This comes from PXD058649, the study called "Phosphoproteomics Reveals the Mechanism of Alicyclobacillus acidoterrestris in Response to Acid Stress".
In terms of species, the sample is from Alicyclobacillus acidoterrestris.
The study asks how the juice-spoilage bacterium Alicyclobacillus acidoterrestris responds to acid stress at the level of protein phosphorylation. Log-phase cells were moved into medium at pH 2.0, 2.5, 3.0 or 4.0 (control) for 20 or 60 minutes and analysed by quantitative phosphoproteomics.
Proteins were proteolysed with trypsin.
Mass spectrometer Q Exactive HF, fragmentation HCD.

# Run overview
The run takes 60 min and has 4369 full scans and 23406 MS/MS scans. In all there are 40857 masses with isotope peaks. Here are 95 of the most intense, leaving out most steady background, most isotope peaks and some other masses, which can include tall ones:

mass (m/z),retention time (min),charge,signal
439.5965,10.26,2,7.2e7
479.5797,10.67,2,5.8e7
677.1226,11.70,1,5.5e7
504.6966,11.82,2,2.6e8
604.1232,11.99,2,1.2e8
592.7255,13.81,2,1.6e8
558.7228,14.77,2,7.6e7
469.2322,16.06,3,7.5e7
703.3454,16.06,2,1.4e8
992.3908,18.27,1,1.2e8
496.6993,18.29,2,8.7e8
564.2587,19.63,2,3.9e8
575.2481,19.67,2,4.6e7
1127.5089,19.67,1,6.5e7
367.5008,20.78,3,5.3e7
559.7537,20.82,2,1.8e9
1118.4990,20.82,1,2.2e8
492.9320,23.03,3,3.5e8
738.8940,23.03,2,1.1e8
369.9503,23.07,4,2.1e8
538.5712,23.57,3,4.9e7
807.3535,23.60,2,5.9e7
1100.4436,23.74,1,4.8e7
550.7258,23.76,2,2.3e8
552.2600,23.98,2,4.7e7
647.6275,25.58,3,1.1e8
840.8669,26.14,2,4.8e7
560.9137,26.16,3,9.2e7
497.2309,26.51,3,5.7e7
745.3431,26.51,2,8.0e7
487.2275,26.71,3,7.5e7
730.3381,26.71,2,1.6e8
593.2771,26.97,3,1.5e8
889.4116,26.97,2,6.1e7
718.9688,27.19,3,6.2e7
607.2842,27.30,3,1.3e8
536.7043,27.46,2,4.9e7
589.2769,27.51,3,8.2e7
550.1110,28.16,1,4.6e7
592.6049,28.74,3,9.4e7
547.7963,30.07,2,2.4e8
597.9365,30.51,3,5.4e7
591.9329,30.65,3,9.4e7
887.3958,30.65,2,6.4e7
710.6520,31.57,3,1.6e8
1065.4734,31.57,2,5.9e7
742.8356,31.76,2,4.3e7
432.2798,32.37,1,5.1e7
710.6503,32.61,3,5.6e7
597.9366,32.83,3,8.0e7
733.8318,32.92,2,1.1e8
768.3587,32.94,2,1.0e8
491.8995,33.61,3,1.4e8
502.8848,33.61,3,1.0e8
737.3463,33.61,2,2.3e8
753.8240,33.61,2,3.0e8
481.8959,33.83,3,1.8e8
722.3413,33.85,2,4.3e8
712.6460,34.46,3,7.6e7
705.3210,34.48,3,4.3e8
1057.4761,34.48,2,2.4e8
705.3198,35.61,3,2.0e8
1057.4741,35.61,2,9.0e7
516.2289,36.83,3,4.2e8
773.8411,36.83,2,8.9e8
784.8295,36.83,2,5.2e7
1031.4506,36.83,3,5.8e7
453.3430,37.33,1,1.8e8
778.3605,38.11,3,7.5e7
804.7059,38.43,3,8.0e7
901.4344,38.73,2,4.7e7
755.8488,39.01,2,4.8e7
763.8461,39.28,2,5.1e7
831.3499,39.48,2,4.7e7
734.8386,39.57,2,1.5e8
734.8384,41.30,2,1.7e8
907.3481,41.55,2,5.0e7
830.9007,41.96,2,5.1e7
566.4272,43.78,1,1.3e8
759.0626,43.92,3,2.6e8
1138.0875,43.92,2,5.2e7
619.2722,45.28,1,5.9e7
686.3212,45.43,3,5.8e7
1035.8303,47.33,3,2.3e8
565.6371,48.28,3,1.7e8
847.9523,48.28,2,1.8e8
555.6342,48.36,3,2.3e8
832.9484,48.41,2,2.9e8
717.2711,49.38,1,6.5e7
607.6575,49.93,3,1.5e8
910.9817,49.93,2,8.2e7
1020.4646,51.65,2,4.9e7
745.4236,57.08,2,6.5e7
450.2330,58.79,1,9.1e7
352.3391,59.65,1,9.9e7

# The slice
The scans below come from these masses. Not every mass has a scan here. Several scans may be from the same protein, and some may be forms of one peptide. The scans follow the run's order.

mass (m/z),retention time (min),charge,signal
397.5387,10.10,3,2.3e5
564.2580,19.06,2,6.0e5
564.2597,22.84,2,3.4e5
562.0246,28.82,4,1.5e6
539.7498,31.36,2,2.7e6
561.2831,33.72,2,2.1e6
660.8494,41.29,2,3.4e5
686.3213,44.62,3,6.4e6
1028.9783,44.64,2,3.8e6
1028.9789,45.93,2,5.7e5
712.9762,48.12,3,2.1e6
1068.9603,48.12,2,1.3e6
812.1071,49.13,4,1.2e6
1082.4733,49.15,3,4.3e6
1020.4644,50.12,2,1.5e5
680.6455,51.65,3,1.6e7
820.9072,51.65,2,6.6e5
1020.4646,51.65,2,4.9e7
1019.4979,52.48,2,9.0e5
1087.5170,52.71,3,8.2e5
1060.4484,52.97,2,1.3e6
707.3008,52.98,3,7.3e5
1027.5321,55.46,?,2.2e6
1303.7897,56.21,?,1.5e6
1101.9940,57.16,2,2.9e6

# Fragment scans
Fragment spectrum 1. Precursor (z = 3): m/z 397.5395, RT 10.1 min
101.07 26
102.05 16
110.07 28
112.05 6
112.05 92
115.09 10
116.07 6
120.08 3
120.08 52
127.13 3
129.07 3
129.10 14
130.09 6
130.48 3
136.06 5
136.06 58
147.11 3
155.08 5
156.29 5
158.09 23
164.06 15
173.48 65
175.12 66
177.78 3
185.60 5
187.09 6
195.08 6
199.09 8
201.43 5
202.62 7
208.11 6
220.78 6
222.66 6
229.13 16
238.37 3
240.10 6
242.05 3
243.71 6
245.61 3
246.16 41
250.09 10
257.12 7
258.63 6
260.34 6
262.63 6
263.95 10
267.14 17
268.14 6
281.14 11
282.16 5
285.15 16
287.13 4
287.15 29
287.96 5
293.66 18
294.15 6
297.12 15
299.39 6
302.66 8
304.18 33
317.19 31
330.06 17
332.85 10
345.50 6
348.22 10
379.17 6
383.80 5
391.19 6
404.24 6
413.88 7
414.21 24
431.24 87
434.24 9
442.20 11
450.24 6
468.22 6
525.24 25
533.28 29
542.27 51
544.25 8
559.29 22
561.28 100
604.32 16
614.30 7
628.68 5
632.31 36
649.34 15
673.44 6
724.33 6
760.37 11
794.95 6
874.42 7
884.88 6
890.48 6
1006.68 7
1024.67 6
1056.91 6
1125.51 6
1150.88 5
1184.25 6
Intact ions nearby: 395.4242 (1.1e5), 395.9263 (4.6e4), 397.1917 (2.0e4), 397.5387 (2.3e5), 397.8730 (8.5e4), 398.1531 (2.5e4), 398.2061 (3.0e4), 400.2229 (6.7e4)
Best match: FRQEAQNAAR [0.99]
What each peak is: 101.07: Imm-Q | 102.05: Imm-E | 120.08: Imm-F | 158.09: y1-NH3 | 175.12: y1 | 208.11: b3-NH3++ | 229.13: y2-NH3 | 246.16: y2 | 257.12: internal NAA | 281.14: b4++ | 287.15: b2-NH3 | 304.18: b2 | 317.19: y3 | 404.24: a3 | 414.21: y4-NH3 | 431.24: y4 | 533.28: a4 | 542.27: y5-NH3 | 544.25: b4-NH3 | 559.29: y5 | 561.28: b4 | 604.32: a5 | 614.30: b5-H2O | 632.31: b5 | 760.37: b6 | 874.42: b7

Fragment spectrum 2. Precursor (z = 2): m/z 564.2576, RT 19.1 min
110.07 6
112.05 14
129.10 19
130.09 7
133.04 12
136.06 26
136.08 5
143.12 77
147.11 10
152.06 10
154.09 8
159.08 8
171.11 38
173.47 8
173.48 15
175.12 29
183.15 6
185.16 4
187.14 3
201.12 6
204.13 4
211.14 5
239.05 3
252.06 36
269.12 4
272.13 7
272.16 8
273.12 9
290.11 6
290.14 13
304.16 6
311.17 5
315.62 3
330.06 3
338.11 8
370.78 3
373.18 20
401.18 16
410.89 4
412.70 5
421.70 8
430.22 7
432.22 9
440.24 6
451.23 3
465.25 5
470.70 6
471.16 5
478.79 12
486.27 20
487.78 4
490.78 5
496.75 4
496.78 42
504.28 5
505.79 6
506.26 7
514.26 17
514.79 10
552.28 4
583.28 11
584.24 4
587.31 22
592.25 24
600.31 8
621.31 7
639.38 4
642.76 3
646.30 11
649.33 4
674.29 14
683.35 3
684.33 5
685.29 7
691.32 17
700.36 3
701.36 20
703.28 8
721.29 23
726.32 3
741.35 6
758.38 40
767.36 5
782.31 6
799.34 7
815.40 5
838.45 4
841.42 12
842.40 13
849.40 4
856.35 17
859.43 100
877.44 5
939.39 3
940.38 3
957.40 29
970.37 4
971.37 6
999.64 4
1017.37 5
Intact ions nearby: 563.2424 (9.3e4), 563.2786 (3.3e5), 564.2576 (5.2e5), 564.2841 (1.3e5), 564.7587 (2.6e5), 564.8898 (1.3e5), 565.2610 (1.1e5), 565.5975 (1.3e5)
Best match: AVTGNTIT(+79.97)DR [0.99]
What each peak is: 143.12: a2 | 159.08: internal TG | 171.11: b2 | 175.12: y1 | 201.12: internal VT | 272.13: y2-H2O | 272.16: b3 | 273.12: y2-NH3 | 290.14: y2 | 311.17: b4-H2O | 373.18: y3-H3PO4 | 430.22: y8-H3PO4++ | 470.70: y8-NH3++ | 471.16: y3 | 486.27: y4-H3PO4 | 584.24: y4 | 587.31: y5-H3PO4 | 685.29: y5 | 701.36: y6-H3PO4 | 758.38: y7-H3PO4 | 782.31: y6-NH3 | 799.34: y6 | 856.35: y7 | 859.43: y8-H3PO4 | 939.39: y8-H2O | 940.38: y8-NH3 | 957.40: y8

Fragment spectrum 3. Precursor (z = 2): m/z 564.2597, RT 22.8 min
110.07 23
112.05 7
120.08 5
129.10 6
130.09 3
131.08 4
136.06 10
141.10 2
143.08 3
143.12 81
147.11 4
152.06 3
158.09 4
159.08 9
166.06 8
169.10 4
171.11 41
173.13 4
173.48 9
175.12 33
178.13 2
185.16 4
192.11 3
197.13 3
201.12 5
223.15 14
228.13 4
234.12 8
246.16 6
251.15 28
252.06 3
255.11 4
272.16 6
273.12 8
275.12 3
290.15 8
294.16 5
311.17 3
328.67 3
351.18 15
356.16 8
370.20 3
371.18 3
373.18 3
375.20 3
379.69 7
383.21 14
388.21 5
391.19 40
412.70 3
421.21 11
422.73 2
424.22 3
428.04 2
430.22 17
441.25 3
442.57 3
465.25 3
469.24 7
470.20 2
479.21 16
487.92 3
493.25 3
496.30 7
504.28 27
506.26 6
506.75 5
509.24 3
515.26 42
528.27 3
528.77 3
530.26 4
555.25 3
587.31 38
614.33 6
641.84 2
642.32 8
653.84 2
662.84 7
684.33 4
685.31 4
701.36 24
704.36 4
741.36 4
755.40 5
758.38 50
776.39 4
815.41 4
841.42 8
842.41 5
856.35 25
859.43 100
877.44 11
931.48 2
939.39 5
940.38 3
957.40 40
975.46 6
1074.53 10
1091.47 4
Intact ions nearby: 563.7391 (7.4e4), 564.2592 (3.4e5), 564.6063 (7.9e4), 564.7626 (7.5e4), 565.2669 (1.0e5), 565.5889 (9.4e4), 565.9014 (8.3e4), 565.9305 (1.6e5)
The same precursor as scan 2, but 4 min later. A modification may sit on another residue here, which would move the fragments between the two sites. Recurring here: that scan's b2, b3, y1, y2, y7 and y8.
Best match: AVTGNT(+79.97)ITDR [0.99]
What each peak is: 131.08: internal TG-CO | 143.12: a2 | 158.09: y1-NH3 | 159.08: internal TG | 171.11: b2 | 173.13: internal VT-CO | 175.12: y1 | 201.12: internal VT | 272.16: b3 | 273.12: y2-NH3 | 290.15: y2 | 294.16: y5-H3PO4++ | 311.17: b4-H2O | 351.18: y6-H3PO4++ | 373.18: y3-H2O | 379.69: y7-H3PO4++ | 391.19: y3 | 430.22: y8-H3PO4++ | 470.20: y8-H2O++ | 479.21: y8++ | 504.28: y4 | 555.25: parent-H2O++ | 587.31: y5-H3PO4 | 701.36: y6-H3PO4 | 758.38: y7-H3PO4 | 856.35: y7 | 859.43: y8-H3PO4 | 939.39: y8-H2O | 940.38: y8-NH3 | 957.40: y8

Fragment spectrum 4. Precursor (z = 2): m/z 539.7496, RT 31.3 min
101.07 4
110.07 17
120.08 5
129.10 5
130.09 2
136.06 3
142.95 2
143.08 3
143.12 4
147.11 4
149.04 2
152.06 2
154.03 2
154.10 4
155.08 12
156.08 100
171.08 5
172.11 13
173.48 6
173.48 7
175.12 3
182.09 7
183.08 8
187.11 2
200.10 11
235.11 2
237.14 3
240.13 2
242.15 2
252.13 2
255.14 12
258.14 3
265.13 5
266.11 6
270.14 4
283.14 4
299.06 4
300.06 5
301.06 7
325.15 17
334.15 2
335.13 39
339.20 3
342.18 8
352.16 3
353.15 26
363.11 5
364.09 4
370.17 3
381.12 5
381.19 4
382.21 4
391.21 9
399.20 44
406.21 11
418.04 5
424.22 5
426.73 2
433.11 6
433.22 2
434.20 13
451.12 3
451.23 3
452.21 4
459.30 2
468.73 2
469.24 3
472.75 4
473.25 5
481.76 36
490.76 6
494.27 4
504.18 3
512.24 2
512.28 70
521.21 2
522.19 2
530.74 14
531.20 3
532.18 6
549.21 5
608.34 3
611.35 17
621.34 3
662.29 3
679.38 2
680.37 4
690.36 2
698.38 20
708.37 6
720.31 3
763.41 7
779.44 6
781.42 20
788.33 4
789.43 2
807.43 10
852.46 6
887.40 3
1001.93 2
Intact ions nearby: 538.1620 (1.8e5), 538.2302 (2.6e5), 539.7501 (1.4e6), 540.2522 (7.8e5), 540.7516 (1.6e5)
Best match: QAT(+79.97)SVLGSVH [0.99]
What each peak is: 101.07: a1 | 110.07: Imm-H | 156.08: y1 | 172.11: a2 | 182.09: b2-H2O | 183.08: b2-NH3 | 187.11: internal SV | 200.10: b2 | 237.14: y2-H2O | 240.13: internal LGS-H2O | 255.14: y2 | 258.14: internal LGS | 283.14: b3-H3PO4 | 342.18: y3 | 363.11: b3-H2O | 364.09: b3-NH3 | 370.17: b4-H3PO4 | 381.12: b3 | 381.19: y4-H2O | 391.21: y8-H3PO4++ | 399.20: y4 | 426.73: y9-H3PO4++ | 451.12: b4-NH3 | 469.24: b5-H3PO4 | 490.76: parent-H3PO4++ | 494.27: y5-H2O | 512.28: y5 | 530.74: parent-H2O++ | 549.21: b5-H2O | 611.35: y6 | 662.29: b6-H2O | 680.37: y7-H2O | 698.38: y7 | 781.42: y8-H3PO4 | 852.46: y9-H3PO4

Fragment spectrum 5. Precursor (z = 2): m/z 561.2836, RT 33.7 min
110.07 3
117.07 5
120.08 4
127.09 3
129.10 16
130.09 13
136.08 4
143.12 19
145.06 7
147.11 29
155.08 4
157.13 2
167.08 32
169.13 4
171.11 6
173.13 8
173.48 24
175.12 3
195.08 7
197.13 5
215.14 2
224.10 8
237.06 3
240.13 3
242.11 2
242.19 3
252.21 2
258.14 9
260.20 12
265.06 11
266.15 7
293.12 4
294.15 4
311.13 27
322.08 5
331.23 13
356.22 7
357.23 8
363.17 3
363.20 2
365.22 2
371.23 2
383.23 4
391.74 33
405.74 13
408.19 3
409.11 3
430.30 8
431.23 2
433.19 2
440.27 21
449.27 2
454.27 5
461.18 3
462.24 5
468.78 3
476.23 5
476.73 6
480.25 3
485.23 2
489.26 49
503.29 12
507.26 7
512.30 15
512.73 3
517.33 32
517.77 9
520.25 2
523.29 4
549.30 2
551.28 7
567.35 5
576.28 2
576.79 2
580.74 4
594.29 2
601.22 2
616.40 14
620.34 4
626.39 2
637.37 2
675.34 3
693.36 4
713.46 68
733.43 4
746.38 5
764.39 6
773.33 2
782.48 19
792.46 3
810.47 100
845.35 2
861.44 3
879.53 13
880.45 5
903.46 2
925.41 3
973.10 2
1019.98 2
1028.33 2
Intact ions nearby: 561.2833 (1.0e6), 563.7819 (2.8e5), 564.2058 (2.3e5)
Best match: SGPS(+79.97)PVSVALK [0.99]
What each peak is: 117.07: a2 | 127.09: internal GP-CO | 129.10: y1-H2O | 130.09: y1-NH3 | 143.12: internal VA-CO | 145.06: b2 | 147.11: y1 | 155.08: internal GP | 169.13: internal PV-CO | 171.11: internal VA | 197.13: internal PV | 224.10: b3-H2O | 237.06: internal PS(+79.97)-CO | 240.13: internal SVA-H2O | 242.11: b3 | 242.19: y2-H2O | 258.14: internal SVA | 260.20: y2 | 265.06: internal PS(+79.97) | 311.13: b4-H3PO4 | 322.08: internal GPS(+79.97) | 331.23: y3 | 357.23: y7++ | 371.23: internal SVAL | 383.23: internal PVSV | 391.74: y8-H3PO4++ | 408.19: b5-H3PO4 | 409.11: b4 | 430.30: y4 | 440.27: y9-H3PO4++ | 454.27: internal PVSVA | 461.18: internal PS(+79.97)PV | 468.78: y10-H3PO4++ | 480.25: y9-H2O++ | 489.26: y9++ | 507.26: b6-H3PO4 | 512.30: parent-H3PO4++ | 517.33: y5 | 517.77: y10++ | 567.35: internal PVSVAL | 594.29: b7-H3PO4 | 616.40: y6 | 693.36: b8-H3PO4 | 713.46: y7 | 764.39: b9-H3PO4 | 782.48: y8-H3PO4 | 879.53: y9-H3PO4 | 880.45: y8

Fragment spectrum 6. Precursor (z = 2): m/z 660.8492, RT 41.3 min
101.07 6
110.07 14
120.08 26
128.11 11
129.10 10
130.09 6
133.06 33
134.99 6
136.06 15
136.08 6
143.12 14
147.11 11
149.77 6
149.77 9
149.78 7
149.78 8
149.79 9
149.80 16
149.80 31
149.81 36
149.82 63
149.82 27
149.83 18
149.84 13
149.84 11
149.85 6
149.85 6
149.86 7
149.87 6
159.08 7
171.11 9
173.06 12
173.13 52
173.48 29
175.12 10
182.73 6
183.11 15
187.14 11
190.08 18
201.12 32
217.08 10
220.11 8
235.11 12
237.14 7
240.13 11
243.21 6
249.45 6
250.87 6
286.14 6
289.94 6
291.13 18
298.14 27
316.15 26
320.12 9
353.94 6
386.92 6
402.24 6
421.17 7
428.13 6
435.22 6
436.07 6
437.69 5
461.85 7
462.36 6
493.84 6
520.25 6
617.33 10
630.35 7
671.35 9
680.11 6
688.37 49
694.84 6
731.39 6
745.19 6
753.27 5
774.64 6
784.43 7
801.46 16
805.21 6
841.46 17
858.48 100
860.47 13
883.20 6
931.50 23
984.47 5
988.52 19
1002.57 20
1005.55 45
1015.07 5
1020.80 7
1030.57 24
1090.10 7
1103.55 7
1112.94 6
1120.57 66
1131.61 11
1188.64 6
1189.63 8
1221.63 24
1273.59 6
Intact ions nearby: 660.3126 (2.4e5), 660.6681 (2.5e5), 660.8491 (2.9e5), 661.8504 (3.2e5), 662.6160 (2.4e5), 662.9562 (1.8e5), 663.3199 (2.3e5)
Best match: VTDFGIARAVTGN [0.99]
What each peak is: 120.08: Imm-F | 133.06: y1 | 143.12: internal GI-CO | 159.08: internal TG | 171.11: internal GI | 173.06: y2-NH3 | 173.13: a2 | 183.11: b2-H2O | 190.08: y2 | 201.12: b2 | 217.08: internal TD | 291.13: y3 | 298.14: b3-H2O | 316.15: b3 | 320.12: internal DFG | 421.17: internal TDFG | 520.25: b5 | 617.33: y6 | 671.35: y7-NH3 | 688.37: y7 | 784.43: y8-NH3 | 801.46: y8 | 841.46: y9-NH3 | 858.48: y9 | 931.50: b9 | 988.52: y10-NH3 | 1002.57: a10 | 1005.55: y10 | 1030.57: b10 | 1103.55: y11-NH3 | 1120.57: y11 | 1131.61: b11 | 1188.64: b12 | 1221.63: y12

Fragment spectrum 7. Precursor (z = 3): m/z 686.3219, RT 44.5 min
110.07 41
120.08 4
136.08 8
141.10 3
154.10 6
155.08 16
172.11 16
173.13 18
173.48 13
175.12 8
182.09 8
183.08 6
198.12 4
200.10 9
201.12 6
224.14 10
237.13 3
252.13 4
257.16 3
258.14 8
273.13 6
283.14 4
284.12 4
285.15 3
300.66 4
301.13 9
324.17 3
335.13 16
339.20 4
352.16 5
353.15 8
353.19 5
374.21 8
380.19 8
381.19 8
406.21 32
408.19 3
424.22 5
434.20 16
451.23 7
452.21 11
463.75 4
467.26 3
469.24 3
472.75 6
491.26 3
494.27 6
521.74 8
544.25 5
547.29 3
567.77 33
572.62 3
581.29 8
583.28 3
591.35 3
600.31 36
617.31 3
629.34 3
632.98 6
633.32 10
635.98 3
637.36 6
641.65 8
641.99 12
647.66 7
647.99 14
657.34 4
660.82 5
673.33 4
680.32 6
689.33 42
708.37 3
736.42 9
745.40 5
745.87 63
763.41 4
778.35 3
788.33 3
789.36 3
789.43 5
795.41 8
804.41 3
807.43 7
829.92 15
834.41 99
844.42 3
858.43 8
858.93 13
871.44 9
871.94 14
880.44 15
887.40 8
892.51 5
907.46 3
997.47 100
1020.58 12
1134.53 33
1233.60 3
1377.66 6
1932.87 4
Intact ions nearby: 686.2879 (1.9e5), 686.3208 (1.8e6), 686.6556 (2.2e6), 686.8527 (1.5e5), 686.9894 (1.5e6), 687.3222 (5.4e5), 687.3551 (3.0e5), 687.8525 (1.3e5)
Compared with scan 4, this peptide measures about 978.46 Da heavier. Shared peaks include scan 4's b2. Shifted by that mass: scan 4's y1 to 1134.53 (y9 here), y2 to 1233.60 (y10 here), y4 to 1377.66 (y12 here).
Best match: QATS(+79.97)VLGSVHYFSPEQAR [0.98]
What each peak is: 110.07: Imm-H | 120.08: Imm-F | 136.08: Imm-Y | 172.11: a2 | 175.12: y1 | 182.09: b2-H2O | 183.08: b2-NH3 | 200.10: b2 | 237.13: internal VH | 252.13: y4++ | 258.14: internal LGS | 273.13: internal HY-CO | 283.14: b3-H2O | 284.12: b3-NH3 | 300.66: y5++ | 301.13: internal HY | 324.17: internal SVH | 374.21: y3 | 381.19: internal GSVH | 469.24: b5-H3PO4 | 521.74: b10-H2O++ | 567.77: y9++ | 583.28: y5-NH3 | 600.31: y5 | 617.31: y10++ | 660.82: y11++ | 680.32: parent-H2O+++ | 689.33: y12++ | 745.87: y13++ | 795.41: y14++ | 829.92: y15-H3PO4++ | 834.41: y7 | 880.44: y16-H3PO4++ | 997.47: y8 | 1134.53: y9 | 1233.60: y10 | 1377.66: y12

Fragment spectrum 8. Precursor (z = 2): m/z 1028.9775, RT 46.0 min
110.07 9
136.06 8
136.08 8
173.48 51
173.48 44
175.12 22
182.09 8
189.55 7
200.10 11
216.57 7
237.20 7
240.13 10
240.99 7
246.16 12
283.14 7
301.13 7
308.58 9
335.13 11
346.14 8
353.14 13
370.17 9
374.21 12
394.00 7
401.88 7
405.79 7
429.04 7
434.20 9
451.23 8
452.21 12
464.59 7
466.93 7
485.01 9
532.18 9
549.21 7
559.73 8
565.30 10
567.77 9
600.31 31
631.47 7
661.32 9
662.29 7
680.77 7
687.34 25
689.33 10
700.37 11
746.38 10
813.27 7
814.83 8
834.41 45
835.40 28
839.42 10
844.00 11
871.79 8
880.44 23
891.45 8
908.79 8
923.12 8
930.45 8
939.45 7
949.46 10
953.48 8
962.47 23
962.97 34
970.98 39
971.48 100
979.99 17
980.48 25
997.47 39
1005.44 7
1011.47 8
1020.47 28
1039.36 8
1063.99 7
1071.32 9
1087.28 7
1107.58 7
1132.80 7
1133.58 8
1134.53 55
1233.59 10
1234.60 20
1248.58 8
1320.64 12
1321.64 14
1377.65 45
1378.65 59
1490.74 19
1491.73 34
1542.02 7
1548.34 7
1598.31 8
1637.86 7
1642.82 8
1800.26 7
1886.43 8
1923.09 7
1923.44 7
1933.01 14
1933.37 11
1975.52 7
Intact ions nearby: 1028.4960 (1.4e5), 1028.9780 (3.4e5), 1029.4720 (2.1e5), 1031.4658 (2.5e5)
The same neutral mass as scan 7, at another charge, but 2 min later. Shared peaks include that scan's y5, y7, y8, y9, y9++, y10, y12 and y12++.
Best match: QATS(+79.97)VLGSVHYFSPEQAR [0.50]; or QAT(+79.97)SVLGSVHYFSPEQAR [0.45]
Localization is not certain.
What each peak is, taking the likeliest candidate: 110.07: Imm-H | 136.08: Imm-Y | 175.12: y1 | 182.09: b2-H2O | 200.10: b2 | 246.16: y2 | 283.14: b3-H2O | 370.17: b4-H3PO4 | 374.21: y3 | 549.21: b5-H2O | 567.77: y9++ | 600.31: y5 | 662.29: b6-H2O | 687.34: y6 | 689.33: y12++ | 834.41: y7 | 880.44: y16-H3PO4++ | 979.99: parent-H3PO4++ | 997.47: y8 | 1020.47: parent-NH3++ | 1134.53: y9 | 1233.59: y10 | 1320.64: y11 | 1321.64: y11 isotope | 1377.65: y12 | 1378.65: y12 isotope | 1490.74: y13

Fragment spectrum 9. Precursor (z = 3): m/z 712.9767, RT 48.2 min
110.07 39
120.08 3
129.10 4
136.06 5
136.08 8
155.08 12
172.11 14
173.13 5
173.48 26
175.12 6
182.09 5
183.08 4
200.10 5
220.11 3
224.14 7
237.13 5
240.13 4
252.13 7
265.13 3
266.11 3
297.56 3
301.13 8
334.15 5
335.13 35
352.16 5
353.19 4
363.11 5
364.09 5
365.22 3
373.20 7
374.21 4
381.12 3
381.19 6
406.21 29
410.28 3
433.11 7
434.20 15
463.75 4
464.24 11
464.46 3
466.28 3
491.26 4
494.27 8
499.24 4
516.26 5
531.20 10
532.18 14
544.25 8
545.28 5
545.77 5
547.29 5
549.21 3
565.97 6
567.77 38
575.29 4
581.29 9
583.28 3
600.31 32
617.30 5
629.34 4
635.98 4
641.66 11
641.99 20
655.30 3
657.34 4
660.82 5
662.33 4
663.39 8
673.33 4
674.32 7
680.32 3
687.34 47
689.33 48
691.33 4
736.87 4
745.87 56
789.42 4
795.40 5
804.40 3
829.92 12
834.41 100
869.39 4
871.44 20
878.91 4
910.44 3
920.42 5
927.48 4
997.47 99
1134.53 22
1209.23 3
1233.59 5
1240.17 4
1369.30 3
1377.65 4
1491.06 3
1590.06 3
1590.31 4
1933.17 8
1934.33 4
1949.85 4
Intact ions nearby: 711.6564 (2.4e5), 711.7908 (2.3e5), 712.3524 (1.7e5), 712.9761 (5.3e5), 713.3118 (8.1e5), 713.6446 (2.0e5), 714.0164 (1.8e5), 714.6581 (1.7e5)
Relative to scan 7, the neutral mass is about 79.96 Da heavier. Shared peaks include scan 7's y9++, y10, y10++, y11++, y12, y12++, y13++ and y14++.
Best match: QAT(+79.97)S(+79.97)VLGSVHYFSPEQAR [0.99]
What each peak is: 110.07: Imm-H | 120.08: Imm-F | 136.08: Imm-Y | 172.11: a2 | 175.12: y1 | 182.09: b2-H2O | 183.08: b2-NH3 | 200.10: b2 | 237.13: internal VH | 252.13: y4++ | 301.13: internal HY | 363.11: b3-H2O | 364.09: b3-NH3 | 374.21: y3 | 381.12: b3 | 381.19: internal GSVH | 499.24: y8++ | 549.21: b5-H3PO4 | 567.77: y9++ | 583.28: y5-NH3 | 600.31: y5 | 617.30: y10++ | 660.82: y11++ | 680.32: parent-H3PO4+++ | 687.34: y6 | 689.33: y12++ | 736.87: y13-H2O++ | 745.87: y13++ | 795.40: y14++ | 829.92: y15-H3PO4++ | 834.41: y7 | 878.91: y15++ | 920.42: y16-H3PO4++ | 997.47: y8 | 1134.53: y9 | 1233.59: y10 | 1377.65: y12

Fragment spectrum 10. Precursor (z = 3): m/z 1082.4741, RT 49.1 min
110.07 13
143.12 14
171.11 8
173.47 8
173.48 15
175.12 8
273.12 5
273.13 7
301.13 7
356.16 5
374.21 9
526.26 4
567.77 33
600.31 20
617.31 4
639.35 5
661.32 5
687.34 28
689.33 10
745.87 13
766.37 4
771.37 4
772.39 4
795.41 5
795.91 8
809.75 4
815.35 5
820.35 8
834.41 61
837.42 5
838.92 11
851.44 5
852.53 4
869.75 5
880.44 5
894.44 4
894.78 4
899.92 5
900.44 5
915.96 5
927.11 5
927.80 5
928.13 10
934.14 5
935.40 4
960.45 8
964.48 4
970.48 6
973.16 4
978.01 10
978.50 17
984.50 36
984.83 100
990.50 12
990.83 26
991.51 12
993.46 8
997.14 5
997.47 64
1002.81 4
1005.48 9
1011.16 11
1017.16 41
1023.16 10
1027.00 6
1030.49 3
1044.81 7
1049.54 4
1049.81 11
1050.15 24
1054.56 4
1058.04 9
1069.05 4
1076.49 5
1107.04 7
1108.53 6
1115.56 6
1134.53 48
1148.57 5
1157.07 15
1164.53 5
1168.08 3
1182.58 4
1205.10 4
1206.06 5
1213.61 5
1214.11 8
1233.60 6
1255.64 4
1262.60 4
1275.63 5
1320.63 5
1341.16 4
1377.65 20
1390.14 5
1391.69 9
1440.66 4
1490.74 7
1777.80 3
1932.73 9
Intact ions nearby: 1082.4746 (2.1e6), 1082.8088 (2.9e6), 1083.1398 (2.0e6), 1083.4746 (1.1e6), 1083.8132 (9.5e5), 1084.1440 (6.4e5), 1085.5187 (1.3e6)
Relative to scan 9, this peptide measures about 1108.49 Da heavier. Recurring here: scan 9's y9, y9++, y10, y10++, y12, y12++, y13++ and y14++.
Best match: AVT(+79.97)GNTIT(+79.97)DRQAT(+79.97)SVLGSVHYFSPEQAR [0.55]; or AVTGNT(+79.97)IT(+79.97)DRQAT(+79.97)SVLGSVHYFSPEQAR [0.35]
Localization is not certain.
What each peak is, taking the likeliest candidate: 110.07: Imm-H | 143.12: a2 | 171.11: b2 | 175.12: y1 | 273.12: internal GNT | 273.13: internal HY-CO | 301.13: internal HY | 374.21: y3 | 526.26: b6-H3PO4 | 567.77: y9++ | 600.31: y5 | 617.31: y10++ | 639.35: b7-H3PO4 | 687.34: y6 | 689.33: y12++ | 745.87: y13++ | 795.41: y14++ | 795.91: y14++ isotope | 820.35: b8-H3PO4 | 834.41: y7 | 838.92: y15++ | 880.44: y16-H3PO4++ | 915.96: y17-H3PO4++ | 935.40: b9-H3PO4 | 997.47: y8 | 1049.81: parent-H3PO4+++ | 1050.15: parent-H3PO4+++ isotope | 1058.04: y19-H3PO4++ | 1107.04: y19++ | 1115.56: y20-H3PO4++ | 1134.53: y9 | 1164.53: y20++ | 1206.06: y21-H3PO4++ | 1233.60: y10 | 1262.60: y22-H3PO4++ | 1320.63: y11 | 1377.65: y12 | 1490.74: y13

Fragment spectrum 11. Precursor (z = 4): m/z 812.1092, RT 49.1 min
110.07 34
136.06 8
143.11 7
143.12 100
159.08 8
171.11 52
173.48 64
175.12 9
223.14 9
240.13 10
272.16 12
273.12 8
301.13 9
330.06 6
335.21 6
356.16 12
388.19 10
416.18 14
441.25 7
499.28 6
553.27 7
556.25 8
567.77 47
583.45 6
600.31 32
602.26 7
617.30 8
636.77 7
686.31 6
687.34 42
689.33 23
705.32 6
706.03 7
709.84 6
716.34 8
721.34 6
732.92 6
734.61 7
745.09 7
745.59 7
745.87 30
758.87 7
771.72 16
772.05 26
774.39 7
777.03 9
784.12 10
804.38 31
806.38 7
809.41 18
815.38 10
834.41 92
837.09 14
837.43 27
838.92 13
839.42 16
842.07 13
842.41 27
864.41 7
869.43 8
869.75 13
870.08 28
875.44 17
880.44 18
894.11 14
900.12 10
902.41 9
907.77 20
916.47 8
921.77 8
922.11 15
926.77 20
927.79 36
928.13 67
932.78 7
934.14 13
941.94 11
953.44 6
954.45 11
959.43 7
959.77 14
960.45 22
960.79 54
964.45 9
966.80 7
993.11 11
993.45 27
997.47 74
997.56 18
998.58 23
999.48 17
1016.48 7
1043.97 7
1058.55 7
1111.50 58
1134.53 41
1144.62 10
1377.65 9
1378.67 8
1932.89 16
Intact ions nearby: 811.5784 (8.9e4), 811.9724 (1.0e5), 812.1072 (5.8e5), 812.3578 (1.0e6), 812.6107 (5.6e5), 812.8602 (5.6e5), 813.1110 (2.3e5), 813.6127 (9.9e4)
Compared with scan 9, the neutral mass is about 1108.50 Da heavier. The peaks in common include scan 9's y7, y8, y9, y9++, y10++, y12, y12++ and y13++.
Best match: AVTGNT(+79.97)IT(+79.97)DRQAT(+79.97)SVLGSVHYFSPEQAR [0.65]; or AVTGNT(+79.97)IT(+79.97)DRQATS(+79.97)VLGSVHYFSPEQAR [0.05]; or AVT(+79.97)GNT(+79.97)ITDRQAT(+79.97)SVLGSVHYFSPEQAR [0.05]
Localization is not certain.
What each peak is, taking the likeliest candidate: 110.07: Imm-H | 143.12: a2 | 171.11: b2 | 175.12: y1 | 272.16: b3 | 273.12: internal TGN | 567.77: y9++ | 600.31: y5 | 617.30: y10++ | 687.34: y6 | 689.33: y12++ | 745.87: y13++ | 834.41: y7 | 838.92: y15++ | 839.42: y15++ isotope | 880.44: y16-H3PO4++ | 997.47: y8 | 1134.53: y9 | 1377.65: y12

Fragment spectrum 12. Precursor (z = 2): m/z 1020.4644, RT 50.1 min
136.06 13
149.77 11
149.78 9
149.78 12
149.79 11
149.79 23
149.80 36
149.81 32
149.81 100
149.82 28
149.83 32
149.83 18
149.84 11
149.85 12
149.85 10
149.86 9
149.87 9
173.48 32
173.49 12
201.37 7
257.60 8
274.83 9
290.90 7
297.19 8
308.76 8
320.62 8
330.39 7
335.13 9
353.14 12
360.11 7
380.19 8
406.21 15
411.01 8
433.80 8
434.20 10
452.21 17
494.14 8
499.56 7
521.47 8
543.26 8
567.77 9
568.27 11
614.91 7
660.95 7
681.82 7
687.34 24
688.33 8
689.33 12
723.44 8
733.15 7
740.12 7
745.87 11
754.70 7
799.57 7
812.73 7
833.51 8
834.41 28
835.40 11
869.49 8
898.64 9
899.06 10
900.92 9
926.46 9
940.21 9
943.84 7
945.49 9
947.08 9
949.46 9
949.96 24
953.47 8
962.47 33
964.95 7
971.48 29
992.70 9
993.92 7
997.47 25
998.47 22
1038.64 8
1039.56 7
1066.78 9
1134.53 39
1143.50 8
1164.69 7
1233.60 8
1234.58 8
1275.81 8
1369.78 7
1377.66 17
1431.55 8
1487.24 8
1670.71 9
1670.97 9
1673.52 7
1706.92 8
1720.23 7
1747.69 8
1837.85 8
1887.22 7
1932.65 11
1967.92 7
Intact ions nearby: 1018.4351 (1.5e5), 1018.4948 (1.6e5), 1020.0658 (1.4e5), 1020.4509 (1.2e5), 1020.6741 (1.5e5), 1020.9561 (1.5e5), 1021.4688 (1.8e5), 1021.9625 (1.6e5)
Against scan 7, this peptide measures about 17.03 Da lighter. Shared peaks include scan 7's y7, y8, y9, y9++, y10, y12, y12++ and y13++.
Best match: (-17.03)-QATS(+79.97)VLGSVHYFSPEQAR [0.90]; or (-17.03)-QAT(+79.97)SVLGSVHYFSPEQAR [0.05]
Localization is not certain.
What each peak is, taking the likeliest candidate: 353.14: b4-H3PO4 | 452.21: b5-H3PO4 | 567.77: y9++ | 687.34: y6 | 689.33: y12++ | 745.87: y13++ | 834.41: y7 | 964.95: y17++ | 971.48: parent-H3PO4++ | 997.47: y8 | 1134.53: y9 | 1233.60: y10 | 1377.66: y12

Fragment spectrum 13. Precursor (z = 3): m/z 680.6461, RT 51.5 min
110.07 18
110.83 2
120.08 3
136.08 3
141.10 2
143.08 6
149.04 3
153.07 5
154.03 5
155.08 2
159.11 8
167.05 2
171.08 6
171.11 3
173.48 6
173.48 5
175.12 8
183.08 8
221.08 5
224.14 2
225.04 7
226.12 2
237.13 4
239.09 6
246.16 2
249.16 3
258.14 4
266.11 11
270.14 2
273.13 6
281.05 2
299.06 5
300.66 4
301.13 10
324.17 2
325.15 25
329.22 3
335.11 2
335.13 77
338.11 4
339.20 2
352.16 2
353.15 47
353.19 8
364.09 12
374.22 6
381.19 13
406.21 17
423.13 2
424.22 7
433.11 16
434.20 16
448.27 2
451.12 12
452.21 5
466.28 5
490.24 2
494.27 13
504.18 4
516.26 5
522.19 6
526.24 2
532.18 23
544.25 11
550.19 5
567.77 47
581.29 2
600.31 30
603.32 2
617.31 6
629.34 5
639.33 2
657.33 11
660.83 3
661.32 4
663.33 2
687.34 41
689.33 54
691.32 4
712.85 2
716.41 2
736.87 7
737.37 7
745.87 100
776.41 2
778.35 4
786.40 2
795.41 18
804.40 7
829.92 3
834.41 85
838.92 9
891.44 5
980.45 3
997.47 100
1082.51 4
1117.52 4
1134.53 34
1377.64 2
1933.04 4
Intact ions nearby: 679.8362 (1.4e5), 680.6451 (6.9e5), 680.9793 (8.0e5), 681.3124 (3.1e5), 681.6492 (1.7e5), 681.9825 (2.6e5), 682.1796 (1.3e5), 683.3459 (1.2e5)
The same neutral mass as scan 12, in a different charge state. A modification may sit on another residue here, which would move the fragments between the two sites. Recurring here: scan 12's y6, y7, y8, y9, y9++, y12++ and y13++.
Best match: (-17.03)-QAT(+79.97)SVLGSVHYFSPEQAR [0.98]
What each peak is: 110.07: Imm-H | 120.08: Imm-F | 136.08: Imm-Y | 155.08: a2 | 171.11: internal LG | 175.12: y1 | 183.08: b2 | 237.13: internal VH | 246.16: y2 | 258.14: internal LGS | 266.11: b3-H3PO4 | 273.13: internal HY-CO | 300.66: y5++ | 301.13: internal HY | 324.17: internal SVH | 353.15: b4-H3PO4 | 364.09: b3 | 374.22: y3 | 381.19: internal GSVH | 423.13: a4 | 433.11: b4-H2O | 451.12: b4 | 452.21: b5-H3PO4 | 522.19: a5 | 532.18: b5-H2O | 550.19: b5 | 567.77: y9++ | 600.31: y5 | 617.31: y10++ | 660.83: y11++ | 661.32: y11++ isotope | 687.34: y6 | 689.33: y12++ | 736.87: y13-H2O++ | 737.37: y13-H2O++ isotope | 745.87: y13++ | 786.40: y14-H2O++ | 795.41: y14++ | 829.92: y15-H2O++ | 834.41: y7 | 838.92: y15++ | 980.45: y8-NH3 | 997.47: y8 | 1134.53: y9

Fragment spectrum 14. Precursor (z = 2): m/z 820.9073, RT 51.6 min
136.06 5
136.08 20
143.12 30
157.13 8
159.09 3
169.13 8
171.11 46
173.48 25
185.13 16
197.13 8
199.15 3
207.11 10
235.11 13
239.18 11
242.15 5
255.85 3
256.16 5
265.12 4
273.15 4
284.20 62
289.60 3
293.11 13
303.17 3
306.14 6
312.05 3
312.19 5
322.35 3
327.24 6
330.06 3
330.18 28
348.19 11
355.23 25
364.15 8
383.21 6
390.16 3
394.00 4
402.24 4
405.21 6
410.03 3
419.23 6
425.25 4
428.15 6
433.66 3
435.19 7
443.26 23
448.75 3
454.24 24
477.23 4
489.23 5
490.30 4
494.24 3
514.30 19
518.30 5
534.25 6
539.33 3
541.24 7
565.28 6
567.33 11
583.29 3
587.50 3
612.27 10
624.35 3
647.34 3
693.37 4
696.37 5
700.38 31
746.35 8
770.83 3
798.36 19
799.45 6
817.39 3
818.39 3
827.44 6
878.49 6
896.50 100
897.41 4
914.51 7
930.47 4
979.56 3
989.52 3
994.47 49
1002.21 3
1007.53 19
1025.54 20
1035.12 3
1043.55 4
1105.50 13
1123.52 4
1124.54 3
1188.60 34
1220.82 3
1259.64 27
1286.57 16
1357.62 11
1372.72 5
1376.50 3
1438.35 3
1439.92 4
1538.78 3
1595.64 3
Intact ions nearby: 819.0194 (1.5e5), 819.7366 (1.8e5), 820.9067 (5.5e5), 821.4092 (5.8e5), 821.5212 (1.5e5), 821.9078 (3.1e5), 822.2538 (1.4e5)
Best match: AVIAYEPVWAIGS(+79.97)GK [0.99]
What each peak is: 136.08: Imm-Y | 143.12: a2 | 157.13: internal IA-CO | 159.09: Imm-W | 169.13: internal PV-CO | 171.11: b2 | 185.13: internal IA | 197.13: internal PV | 207.11: internal AY-CO | 235.11: internal AY | 242.15: internal AIG | 265.12: internal YE-CO | 273.15: y3-H3PO4 | 284.20: b3 | 293.11: internal YE | 327.24: a4 | 330.18: y4-H3PO4 | 348.19: internal IAY | 355.23: b4 | 364.15: internal AYE | 383.21: internal PVW | 390.16: internal YEP | 428.15: y4 | 443.26: y5-H3PO4 | 448.75: y9-H3PO4++ | 454.24: internal PVWA | 477.23: internal IAYE | 489.23: y9-NH3++ | 490.30: a5 | 514.30: y6-H3PO4 | 518.30: b5 | 541.24: y5 | 567.33: internal PVWAI | 612.27: y6 | 624.35: internal PVWAIG | 647.34: b6 | 700.38: y7-H3PO4 | 798.36: y7 | 799.45: y8-H3PO4 | 896.50: y9-H3PO4 | 994.47: y9 | 1025.54: y10-H3PO4 | 1105.50: y10-H2O | 1123.52: y10 | 1188.60: y11-H3PO4 | 1259.64: y12-H3PO4 | 1286.57: y11 | 1357.62: y12 | 1372.72: y13-H3PO4

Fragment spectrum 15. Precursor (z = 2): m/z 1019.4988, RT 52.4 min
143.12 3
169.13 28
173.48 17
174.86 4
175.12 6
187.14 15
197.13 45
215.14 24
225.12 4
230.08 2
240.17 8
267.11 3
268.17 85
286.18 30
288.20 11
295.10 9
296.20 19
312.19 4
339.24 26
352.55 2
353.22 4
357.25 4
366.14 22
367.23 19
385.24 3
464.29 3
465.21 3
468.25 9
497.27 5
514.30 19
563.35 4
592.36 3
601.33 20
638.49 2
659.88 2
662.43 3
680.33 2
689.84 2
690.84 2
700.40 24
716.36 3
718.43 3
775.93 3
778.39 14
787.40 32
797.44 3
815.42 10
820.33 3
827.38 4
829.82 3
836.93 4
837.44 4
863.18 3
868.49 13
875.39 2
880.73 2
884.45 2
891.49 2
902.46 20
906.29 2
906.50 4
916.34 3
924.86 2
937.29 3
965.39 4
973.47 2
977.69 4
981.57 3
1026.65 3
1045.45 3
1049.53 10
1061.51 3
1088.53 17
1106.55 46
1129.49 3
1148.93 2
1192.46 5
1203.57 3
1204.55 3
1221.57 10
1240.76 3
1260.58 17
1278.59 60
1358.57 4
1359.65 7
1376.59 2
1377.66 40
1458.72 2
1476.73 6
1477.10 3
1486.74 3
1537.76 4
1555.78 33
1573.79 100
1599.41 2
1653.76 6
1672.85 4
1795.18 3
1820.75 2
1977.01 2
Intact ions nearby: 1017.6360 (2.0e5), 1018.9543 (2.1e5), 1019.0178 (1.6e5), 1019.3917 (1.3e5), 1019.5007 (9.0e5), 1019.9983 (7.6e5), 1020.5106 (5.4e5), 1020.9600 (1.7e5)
Best match: T(+79.97)IAVPVVGDGFSDVSPEIR [0.99]
What each peak is: 175.12: y1 | 197.13: b2-H3PO4 | 230.08: internal GDG | 267.11: a2 | 268.17: b3-H3PO4 | 288.20: y2 | 295.10: b2 | 296.20: internal VPV | 353.22: internal PVVG | 366.14: b3 | 367.23: b4-H3PO4 | 464.29: b5-H3PO4 | 465.21: b4 | 468.25: internal PVVGD | 497.27: y4-NH3 | 514.30: y4 | 563.35: b6-H3PO4 | 601.33: y5 | 662.43: b7-H3PO4 | 680.33: y13-H2O++ | 700.40: y6 | 778.39: y15-H2O++ | 787.40: y15++ | 815.42: y7 | 836.93: y16++ | 837.44: y16++ isotope | 884.45: y8-H2O | 891.49: b10-H3PO4 | 902.46: y8 | 1049.53: y9 | 1088.53: y10-H2O | 1106.55: y10 | 1203.57: y11-H2O | 1204.55: y11-NH3 | 1221.57: y11 | 1260.58: y12-H2O | 1278.59: y12 | 1359.65: y13-H2O | 1377.66: y13 | 1458.72: y14-H2O | 1476.73: y14 | 1555.78: y15-H2O | 1573.79: y15 | 1672.85: y16

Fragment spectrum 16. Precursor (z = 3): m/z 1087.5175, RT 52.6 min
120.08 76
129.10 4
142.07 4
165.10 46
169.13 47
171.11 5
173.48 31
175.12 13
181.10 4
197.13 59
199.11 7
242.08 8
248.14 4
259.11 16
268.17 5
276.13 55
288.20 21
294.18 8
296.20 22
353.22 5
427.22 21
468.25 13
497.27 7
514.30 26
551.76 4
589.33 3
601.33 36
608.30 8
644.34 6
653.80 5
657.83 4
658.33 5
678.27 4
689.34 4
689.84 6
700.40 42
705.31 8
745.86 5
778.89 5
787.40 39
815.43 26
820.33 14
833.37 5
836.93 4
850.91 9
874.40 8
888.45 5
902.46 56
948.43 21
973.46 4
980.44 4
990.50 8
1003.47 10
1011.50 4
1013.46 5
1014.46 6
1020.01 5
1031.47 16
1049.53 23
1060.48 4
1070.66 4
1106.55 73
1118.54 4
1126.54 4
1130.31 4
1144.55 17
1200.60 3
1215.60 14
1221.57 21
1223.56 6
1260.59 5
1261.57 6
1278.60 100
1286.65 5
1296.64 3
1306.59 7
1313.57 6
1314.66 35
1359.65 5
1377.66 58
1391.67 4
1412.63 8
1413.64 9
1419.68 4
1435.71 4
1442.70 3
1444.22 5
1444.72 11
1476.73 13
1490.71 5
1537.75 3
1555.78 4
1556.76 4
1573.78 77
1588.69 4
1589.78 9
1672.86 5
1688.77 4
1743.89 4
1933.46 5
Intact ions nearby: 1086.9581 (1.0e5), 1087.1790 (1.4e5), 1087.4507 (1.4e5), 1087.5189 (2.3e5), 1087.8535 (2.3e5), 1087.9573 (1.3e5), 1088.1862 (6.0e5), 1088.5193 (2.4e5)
Compared with scan 15, this peptide measures about 1222.55 Da heavier. Recurring here: scan 15's y11, y12, y13, y14, y15, y15++, y16 and y16++. Shifted by that mass: scan 15's b3 to 1588.69 (b13 here).
Best match: FQPTLDYDDKT(+79.97)IAVPVVGDGFSDVSPEIR [0.65]; or FQPT(+79.97)LDYDDKTIAVPVVGDGFSDVSPEIR [0.35]
Localization is not certain.
What each peak is, taking the likeliest candidate: 120.08: Imm-F | 169.13: internal VP-CO | 171.11: internal AV | 175.12: y1 | 181.10: internal PT-H2O | 197.13: internal VP | 199.11: internal PT | 248.14: a2 | 259.11: b2-NH3 | 268.17: internal AVP | 276.13: b2 | 288.20: y2 | 296.20: internal VPV | 353.22: internal PVVG | 427.22: internal PTLD | 468.25: internal PVVGD | 497.27: y4-NH3 | 514.30: y4 | 601.33: y5 | 653.80: b11-H3PO4++ | 689.34: y13++ | 689.84: y13++ isotope | 700.40: y6 | 705.31: internal PTLDYD | 745.86: b13-H3PO4++ | 787.40: y15++ | 815.43: y7 | 836.93: y16++ | 902.46: y8 | 980.44: b8 | 1049.53: y9 | 1106.55: y10 | 1221.57: y11 | 1223.56: b10 | 1260.59: y12-H2O | 1261.57: y12-NH3 | 1278.60: y12 | 1306.59: b11-H3PO4 | 1359.65: y13-H2O | 1377.66: y13 | 1413.64: b26-H2O++ | 1419.68: b12-H3PO4 | 1444.22: y27-H3PO4++ | 1444.72: y27-H3PO4++ isotope | 1476.73: y14 | 1490.71: b13-H3PO4 | 1555.78: y15-H2O | 1556.76: y15-NH3 | 1573.78: y15 | 1588.69: b13 | 1589.78: b14-H3PO4 | 1672.86: y16 | 1743.89: y17

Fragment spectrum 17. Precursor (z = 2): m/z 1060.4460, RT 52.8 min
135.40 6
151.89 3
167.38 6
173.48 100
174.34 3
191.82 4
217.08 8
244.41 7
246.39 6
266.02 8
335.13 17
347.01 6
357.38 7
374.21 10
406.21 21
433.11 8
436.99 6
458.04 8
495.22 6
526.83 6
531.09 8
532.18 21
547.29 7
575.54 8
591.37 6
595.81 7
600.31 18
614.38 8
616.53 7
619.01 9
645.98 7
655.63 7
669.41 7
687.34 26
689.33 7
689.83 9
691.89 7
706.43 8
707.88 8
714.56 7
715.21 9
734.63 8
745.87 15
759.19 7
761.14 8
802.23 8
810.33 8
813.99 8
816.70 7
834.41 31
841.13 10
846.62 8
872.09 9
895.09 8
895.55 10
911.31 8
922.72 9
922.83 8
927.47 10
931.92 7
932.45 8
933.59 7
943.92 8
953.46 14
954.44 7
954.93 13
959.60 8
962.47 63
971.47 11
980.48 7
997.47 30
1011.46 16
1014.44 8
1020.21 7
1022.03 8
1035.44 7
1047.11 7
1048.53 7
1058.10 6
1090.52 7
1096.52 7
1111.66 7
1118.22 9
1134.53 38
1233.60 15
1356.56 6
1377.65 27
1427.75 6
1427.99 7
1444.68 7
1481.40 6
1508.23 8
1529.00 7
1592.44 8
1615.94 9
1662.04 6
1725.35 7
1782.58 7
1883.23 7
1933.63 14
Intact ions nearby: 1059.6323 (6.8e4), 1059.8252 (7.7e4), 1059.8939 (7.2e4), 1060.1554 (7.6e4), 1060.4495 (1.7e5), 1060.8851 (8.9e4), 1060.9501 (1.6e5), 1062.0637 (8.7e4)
Against scan 13, the neutral mass is about 79.96 Da heavier. Shared peaks include scan 13's y3, y5, y6, y7, y8, y9, y12++ and y13++. Moved by the same mass: scan 13's b4 to 531.09.
Best match: (-17.03)-QAT(+79.97)S(+79.97)VLGSVHYFSPEQAR [0.99]
What each peak is: 374.21: y3 | 433.11: b4-H3PO4 | 495.22: internal YFSP | 531.09: b4 | 532.18: b5-H3PO4 | 600.31: y5 | 687.34: y6 | 689.33: y12++ | 689.83: y12++ isotope | 745.87: y13++ | 834.41: y7 | 997.47: y8 | 1011.46: parent-H3PO4++ | 1134.53: y9 | 1233.60: y10 | 1377.65: y12

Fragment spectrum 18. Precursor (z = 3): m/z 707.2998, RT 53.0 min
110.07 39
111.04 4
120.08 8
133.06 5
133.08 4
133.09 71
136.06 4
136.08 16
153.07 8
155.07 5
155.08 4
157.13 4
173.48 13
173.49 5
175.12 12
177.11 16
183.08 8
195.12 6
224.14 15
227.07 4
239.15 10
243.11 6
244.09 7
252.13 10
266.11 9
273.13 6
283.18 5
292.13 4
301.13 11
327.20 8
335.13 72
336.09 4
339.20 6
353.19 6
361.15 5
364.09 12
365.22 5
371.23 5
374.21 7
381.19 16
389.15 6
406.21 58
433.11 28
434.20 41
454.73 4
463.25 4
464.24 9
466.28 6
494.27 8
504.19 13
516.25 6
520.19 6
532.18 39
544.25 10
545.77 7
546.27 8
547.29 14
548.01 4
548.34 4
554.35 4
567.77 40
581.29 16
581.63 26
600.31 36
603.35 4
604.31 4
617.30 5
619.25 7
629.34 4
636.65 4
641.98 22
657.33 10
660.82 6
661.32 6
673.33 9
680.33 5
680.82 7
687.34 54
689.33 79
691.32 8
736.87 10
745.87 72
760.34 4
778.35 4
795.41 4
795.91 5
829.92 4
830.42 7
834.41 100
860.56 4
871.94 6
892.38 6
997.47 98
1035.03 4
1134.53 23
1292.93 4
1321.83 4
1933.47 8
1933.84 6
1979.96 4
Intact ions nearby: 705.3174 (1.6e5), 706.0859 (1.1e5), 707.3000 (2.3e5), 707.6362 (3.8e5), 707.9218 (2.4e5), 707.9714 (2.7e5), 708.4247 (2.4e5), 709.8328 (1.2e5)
Same neutral mass as scan 17, in a different charge state and at about the same time. Recurring here: scan 17's y3, y5, y6, y7, y8, y9, y12++ and y13++.
Best match: (-17.03)-QAT(+79.97)S(+79.97)VLGSVHYFSPEQAR [0.99]
What each peak is: 110.07: Imm-H | 120.08: Imm-F | 136.08: Imm-Y | 155.08: a2 | 175.12: y1 | 183.08: b2 | 252.13: y4++ | 266.11: b3-H3PO4 | 273.13: internal HY-CO | 301.13: internal HY | 336.09: a3 | 364.09: b3 | 374.21: y3 | 381.19: internal GSVH | 433.11: b4-H3PO4 | 532.18: b5-H3PO4 | 567.77: y9++ | 600.31: y5 | 617.30: y10++ | 660.82: y11++ | 661.32: y11++ isotope | 680.33: y12-H2O++ | 680.82: y12-NH3++ | 687.34: y6 | 689.33: y12++ | 736.87: y13-H2O++ | 745.87: y13++ | 760.34: b14-H3PO4++ | 795.41: y14++ | 795.91: y14++ isotope | 829.92: y15-H3PO4++ | 830.42: y15-H3PO4++ isotope | 834.41: y7 | 997.47: y8 | 1134.53: y9

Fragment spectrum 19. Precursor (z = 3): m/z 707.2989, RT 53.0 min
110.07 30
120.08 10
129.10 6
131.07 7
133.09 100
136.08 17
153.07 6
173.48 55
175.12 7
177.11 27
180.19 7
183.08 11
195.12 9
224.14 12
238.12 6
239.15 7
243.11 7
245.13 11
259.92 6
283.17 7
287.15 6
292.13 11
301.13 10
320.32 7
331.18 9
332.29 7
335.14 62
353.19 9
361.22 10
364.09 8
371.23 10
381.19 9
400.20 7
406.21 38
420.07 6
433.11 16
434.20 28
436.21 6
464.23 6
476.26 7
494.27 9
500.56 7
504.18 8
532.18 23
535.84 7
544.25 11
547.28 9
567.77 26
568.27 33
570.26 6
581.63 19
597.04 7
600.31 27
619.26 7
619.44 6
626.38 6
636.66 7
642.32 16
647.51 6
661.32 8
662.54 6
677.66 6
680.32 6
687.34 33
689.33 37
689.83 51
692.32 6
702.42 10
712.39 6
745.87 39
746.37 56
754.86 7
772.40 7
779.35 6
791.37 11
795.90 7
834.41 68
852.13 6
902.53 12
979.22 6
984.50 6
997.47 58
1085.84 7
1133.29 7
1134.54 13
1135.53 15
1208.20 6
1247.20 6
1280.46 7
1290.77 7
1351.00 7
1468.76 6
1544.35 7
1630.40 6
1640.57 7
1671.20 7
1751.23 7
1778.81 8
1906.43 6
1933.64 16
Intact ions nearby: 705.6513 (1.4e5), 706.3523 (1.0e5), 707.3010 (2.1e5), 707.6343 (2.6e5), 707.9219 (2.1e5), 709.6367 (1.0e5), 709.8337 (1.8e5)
The same neutral mass as scan 17, at another charge and at about the same time. Shared peaks include scan 17's y5, y6, y7, y8, y9, y12++ and y13++.
Best match: (-17.03)-QAT(+79.97)S(+79.97)VLGSVHYFSPEQAR [0.99]
What each peak is: 110.07: Imm-H | 120.08: Imm-F | 136.08: Imm-Y | 175.12: y1 | 183.08: b2 | 364.09: b3 | 381.19: internal GSVH | 400.20: internal VHY | 433.11: b4-H3PO4 | 532.18: b5-H3PO4 | 567.77: y9++ | 568.27: y9++ isotope | 600.31: y5 | 680.32: y12-H2O++ | 687.34: y6 | 689.33: y12++ | 689.83: y12++ isotope | 745.87: y13++ | 746.37: y13++ isotope | 834.41: y7 | 997.47: y8 | 1134.54: y9

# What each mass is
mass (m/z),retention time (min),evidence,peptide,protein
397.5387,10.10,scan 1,FRQEAQNAAR,pknB
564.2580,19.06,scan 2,AVTGNTIT(+79.97)DR,pknB
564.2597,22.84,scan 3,AVTGNT(+79.97)ITDR,pknB
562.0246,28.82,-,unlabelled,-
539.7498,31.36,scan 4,QAT(+79.97)SVLGSVH,pknB
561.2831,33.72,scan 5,SGPS(+79.97)PVSVALK,pknB
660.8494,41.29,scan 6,VTDFGIARAVTGN,pknB
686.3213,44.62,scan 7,QATS(+79.97)VLGSVHYFSPEQAR,pknB
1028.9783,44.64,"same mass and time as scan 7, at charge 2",QATS(+79.97)VLGSVHYFSPEQAR,pknB
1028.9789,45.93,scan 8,QATS(+79.97)VLGSVHYFSPEQAR (site uncertain),pknB
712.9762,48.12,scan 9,QAT(+79.97)S(+79.97)VLGSVHYFSPEQAR,pknB
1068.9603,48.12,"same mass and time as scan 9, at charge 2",QAT(+79.97)S(+79.97)VLGSVHYFSPEQAR,pknB
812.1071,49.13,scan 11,AVTGNT(+79.97)IT(+79.97)DRQAT(+79.97)SVLGSVHYFSPEQAR (uncertain),"pknB, if the peptide is right"
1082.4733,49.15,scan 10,AVT(+79.97)GNTIT(+79.97)DRQAT(+79.97)SVLGSVHYFSPEQAR (site uncertain),pknB
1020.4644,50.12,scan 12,(-17.03)-QATS(+79.97)VLGSVHYFSPEQAR (site uncertain),pknB
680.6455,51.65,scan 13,(-17.03)-QAT(+79.97)SVLGSVHYFSPEQAR,pknB
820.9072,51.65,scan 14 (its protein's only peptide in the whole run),AVIAYEPVWAIGS(+79.97)GK,tpiA (rests on one peptide)
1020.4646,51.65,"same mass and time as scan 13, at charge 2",(-17.03)-QAT(+79.97)SVLGSVHYFSPEQAR,pknB
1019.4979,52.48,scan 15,T(+79.97)IAVPVVGDGFSDVSPEIR,pknB
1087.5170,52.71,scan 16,FQPTLDYDDKT(+79.97)IAVPVVGDGFSDVSPEIR (site uncertain),pknB
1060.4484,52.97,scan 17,(-17.03)-QAT(+79.97)S(+79.97)VLGSVHYFSPEQAR,pknB
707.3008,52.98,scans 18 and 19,(-17.03)-QAT(+79.97)S(+79.97)VLGSVHYFSPEQAR,pknB
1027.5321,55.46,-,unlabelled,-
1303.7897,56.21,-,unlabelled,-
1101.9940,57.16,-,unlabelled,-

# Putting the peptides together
- Scans 1, 2, 3, 4, 5, 6, 7, 8, 9, 10, 12, 13, 15, 16, 17, 18 and 19: 9 peptides of Serine/threonine-protein kinase PrkC (pknB, T0DQ25). These scans cover residues 55-64, 149-184, 212-222 and 280-308 of its 675 residues. Scan 11 may belong here too.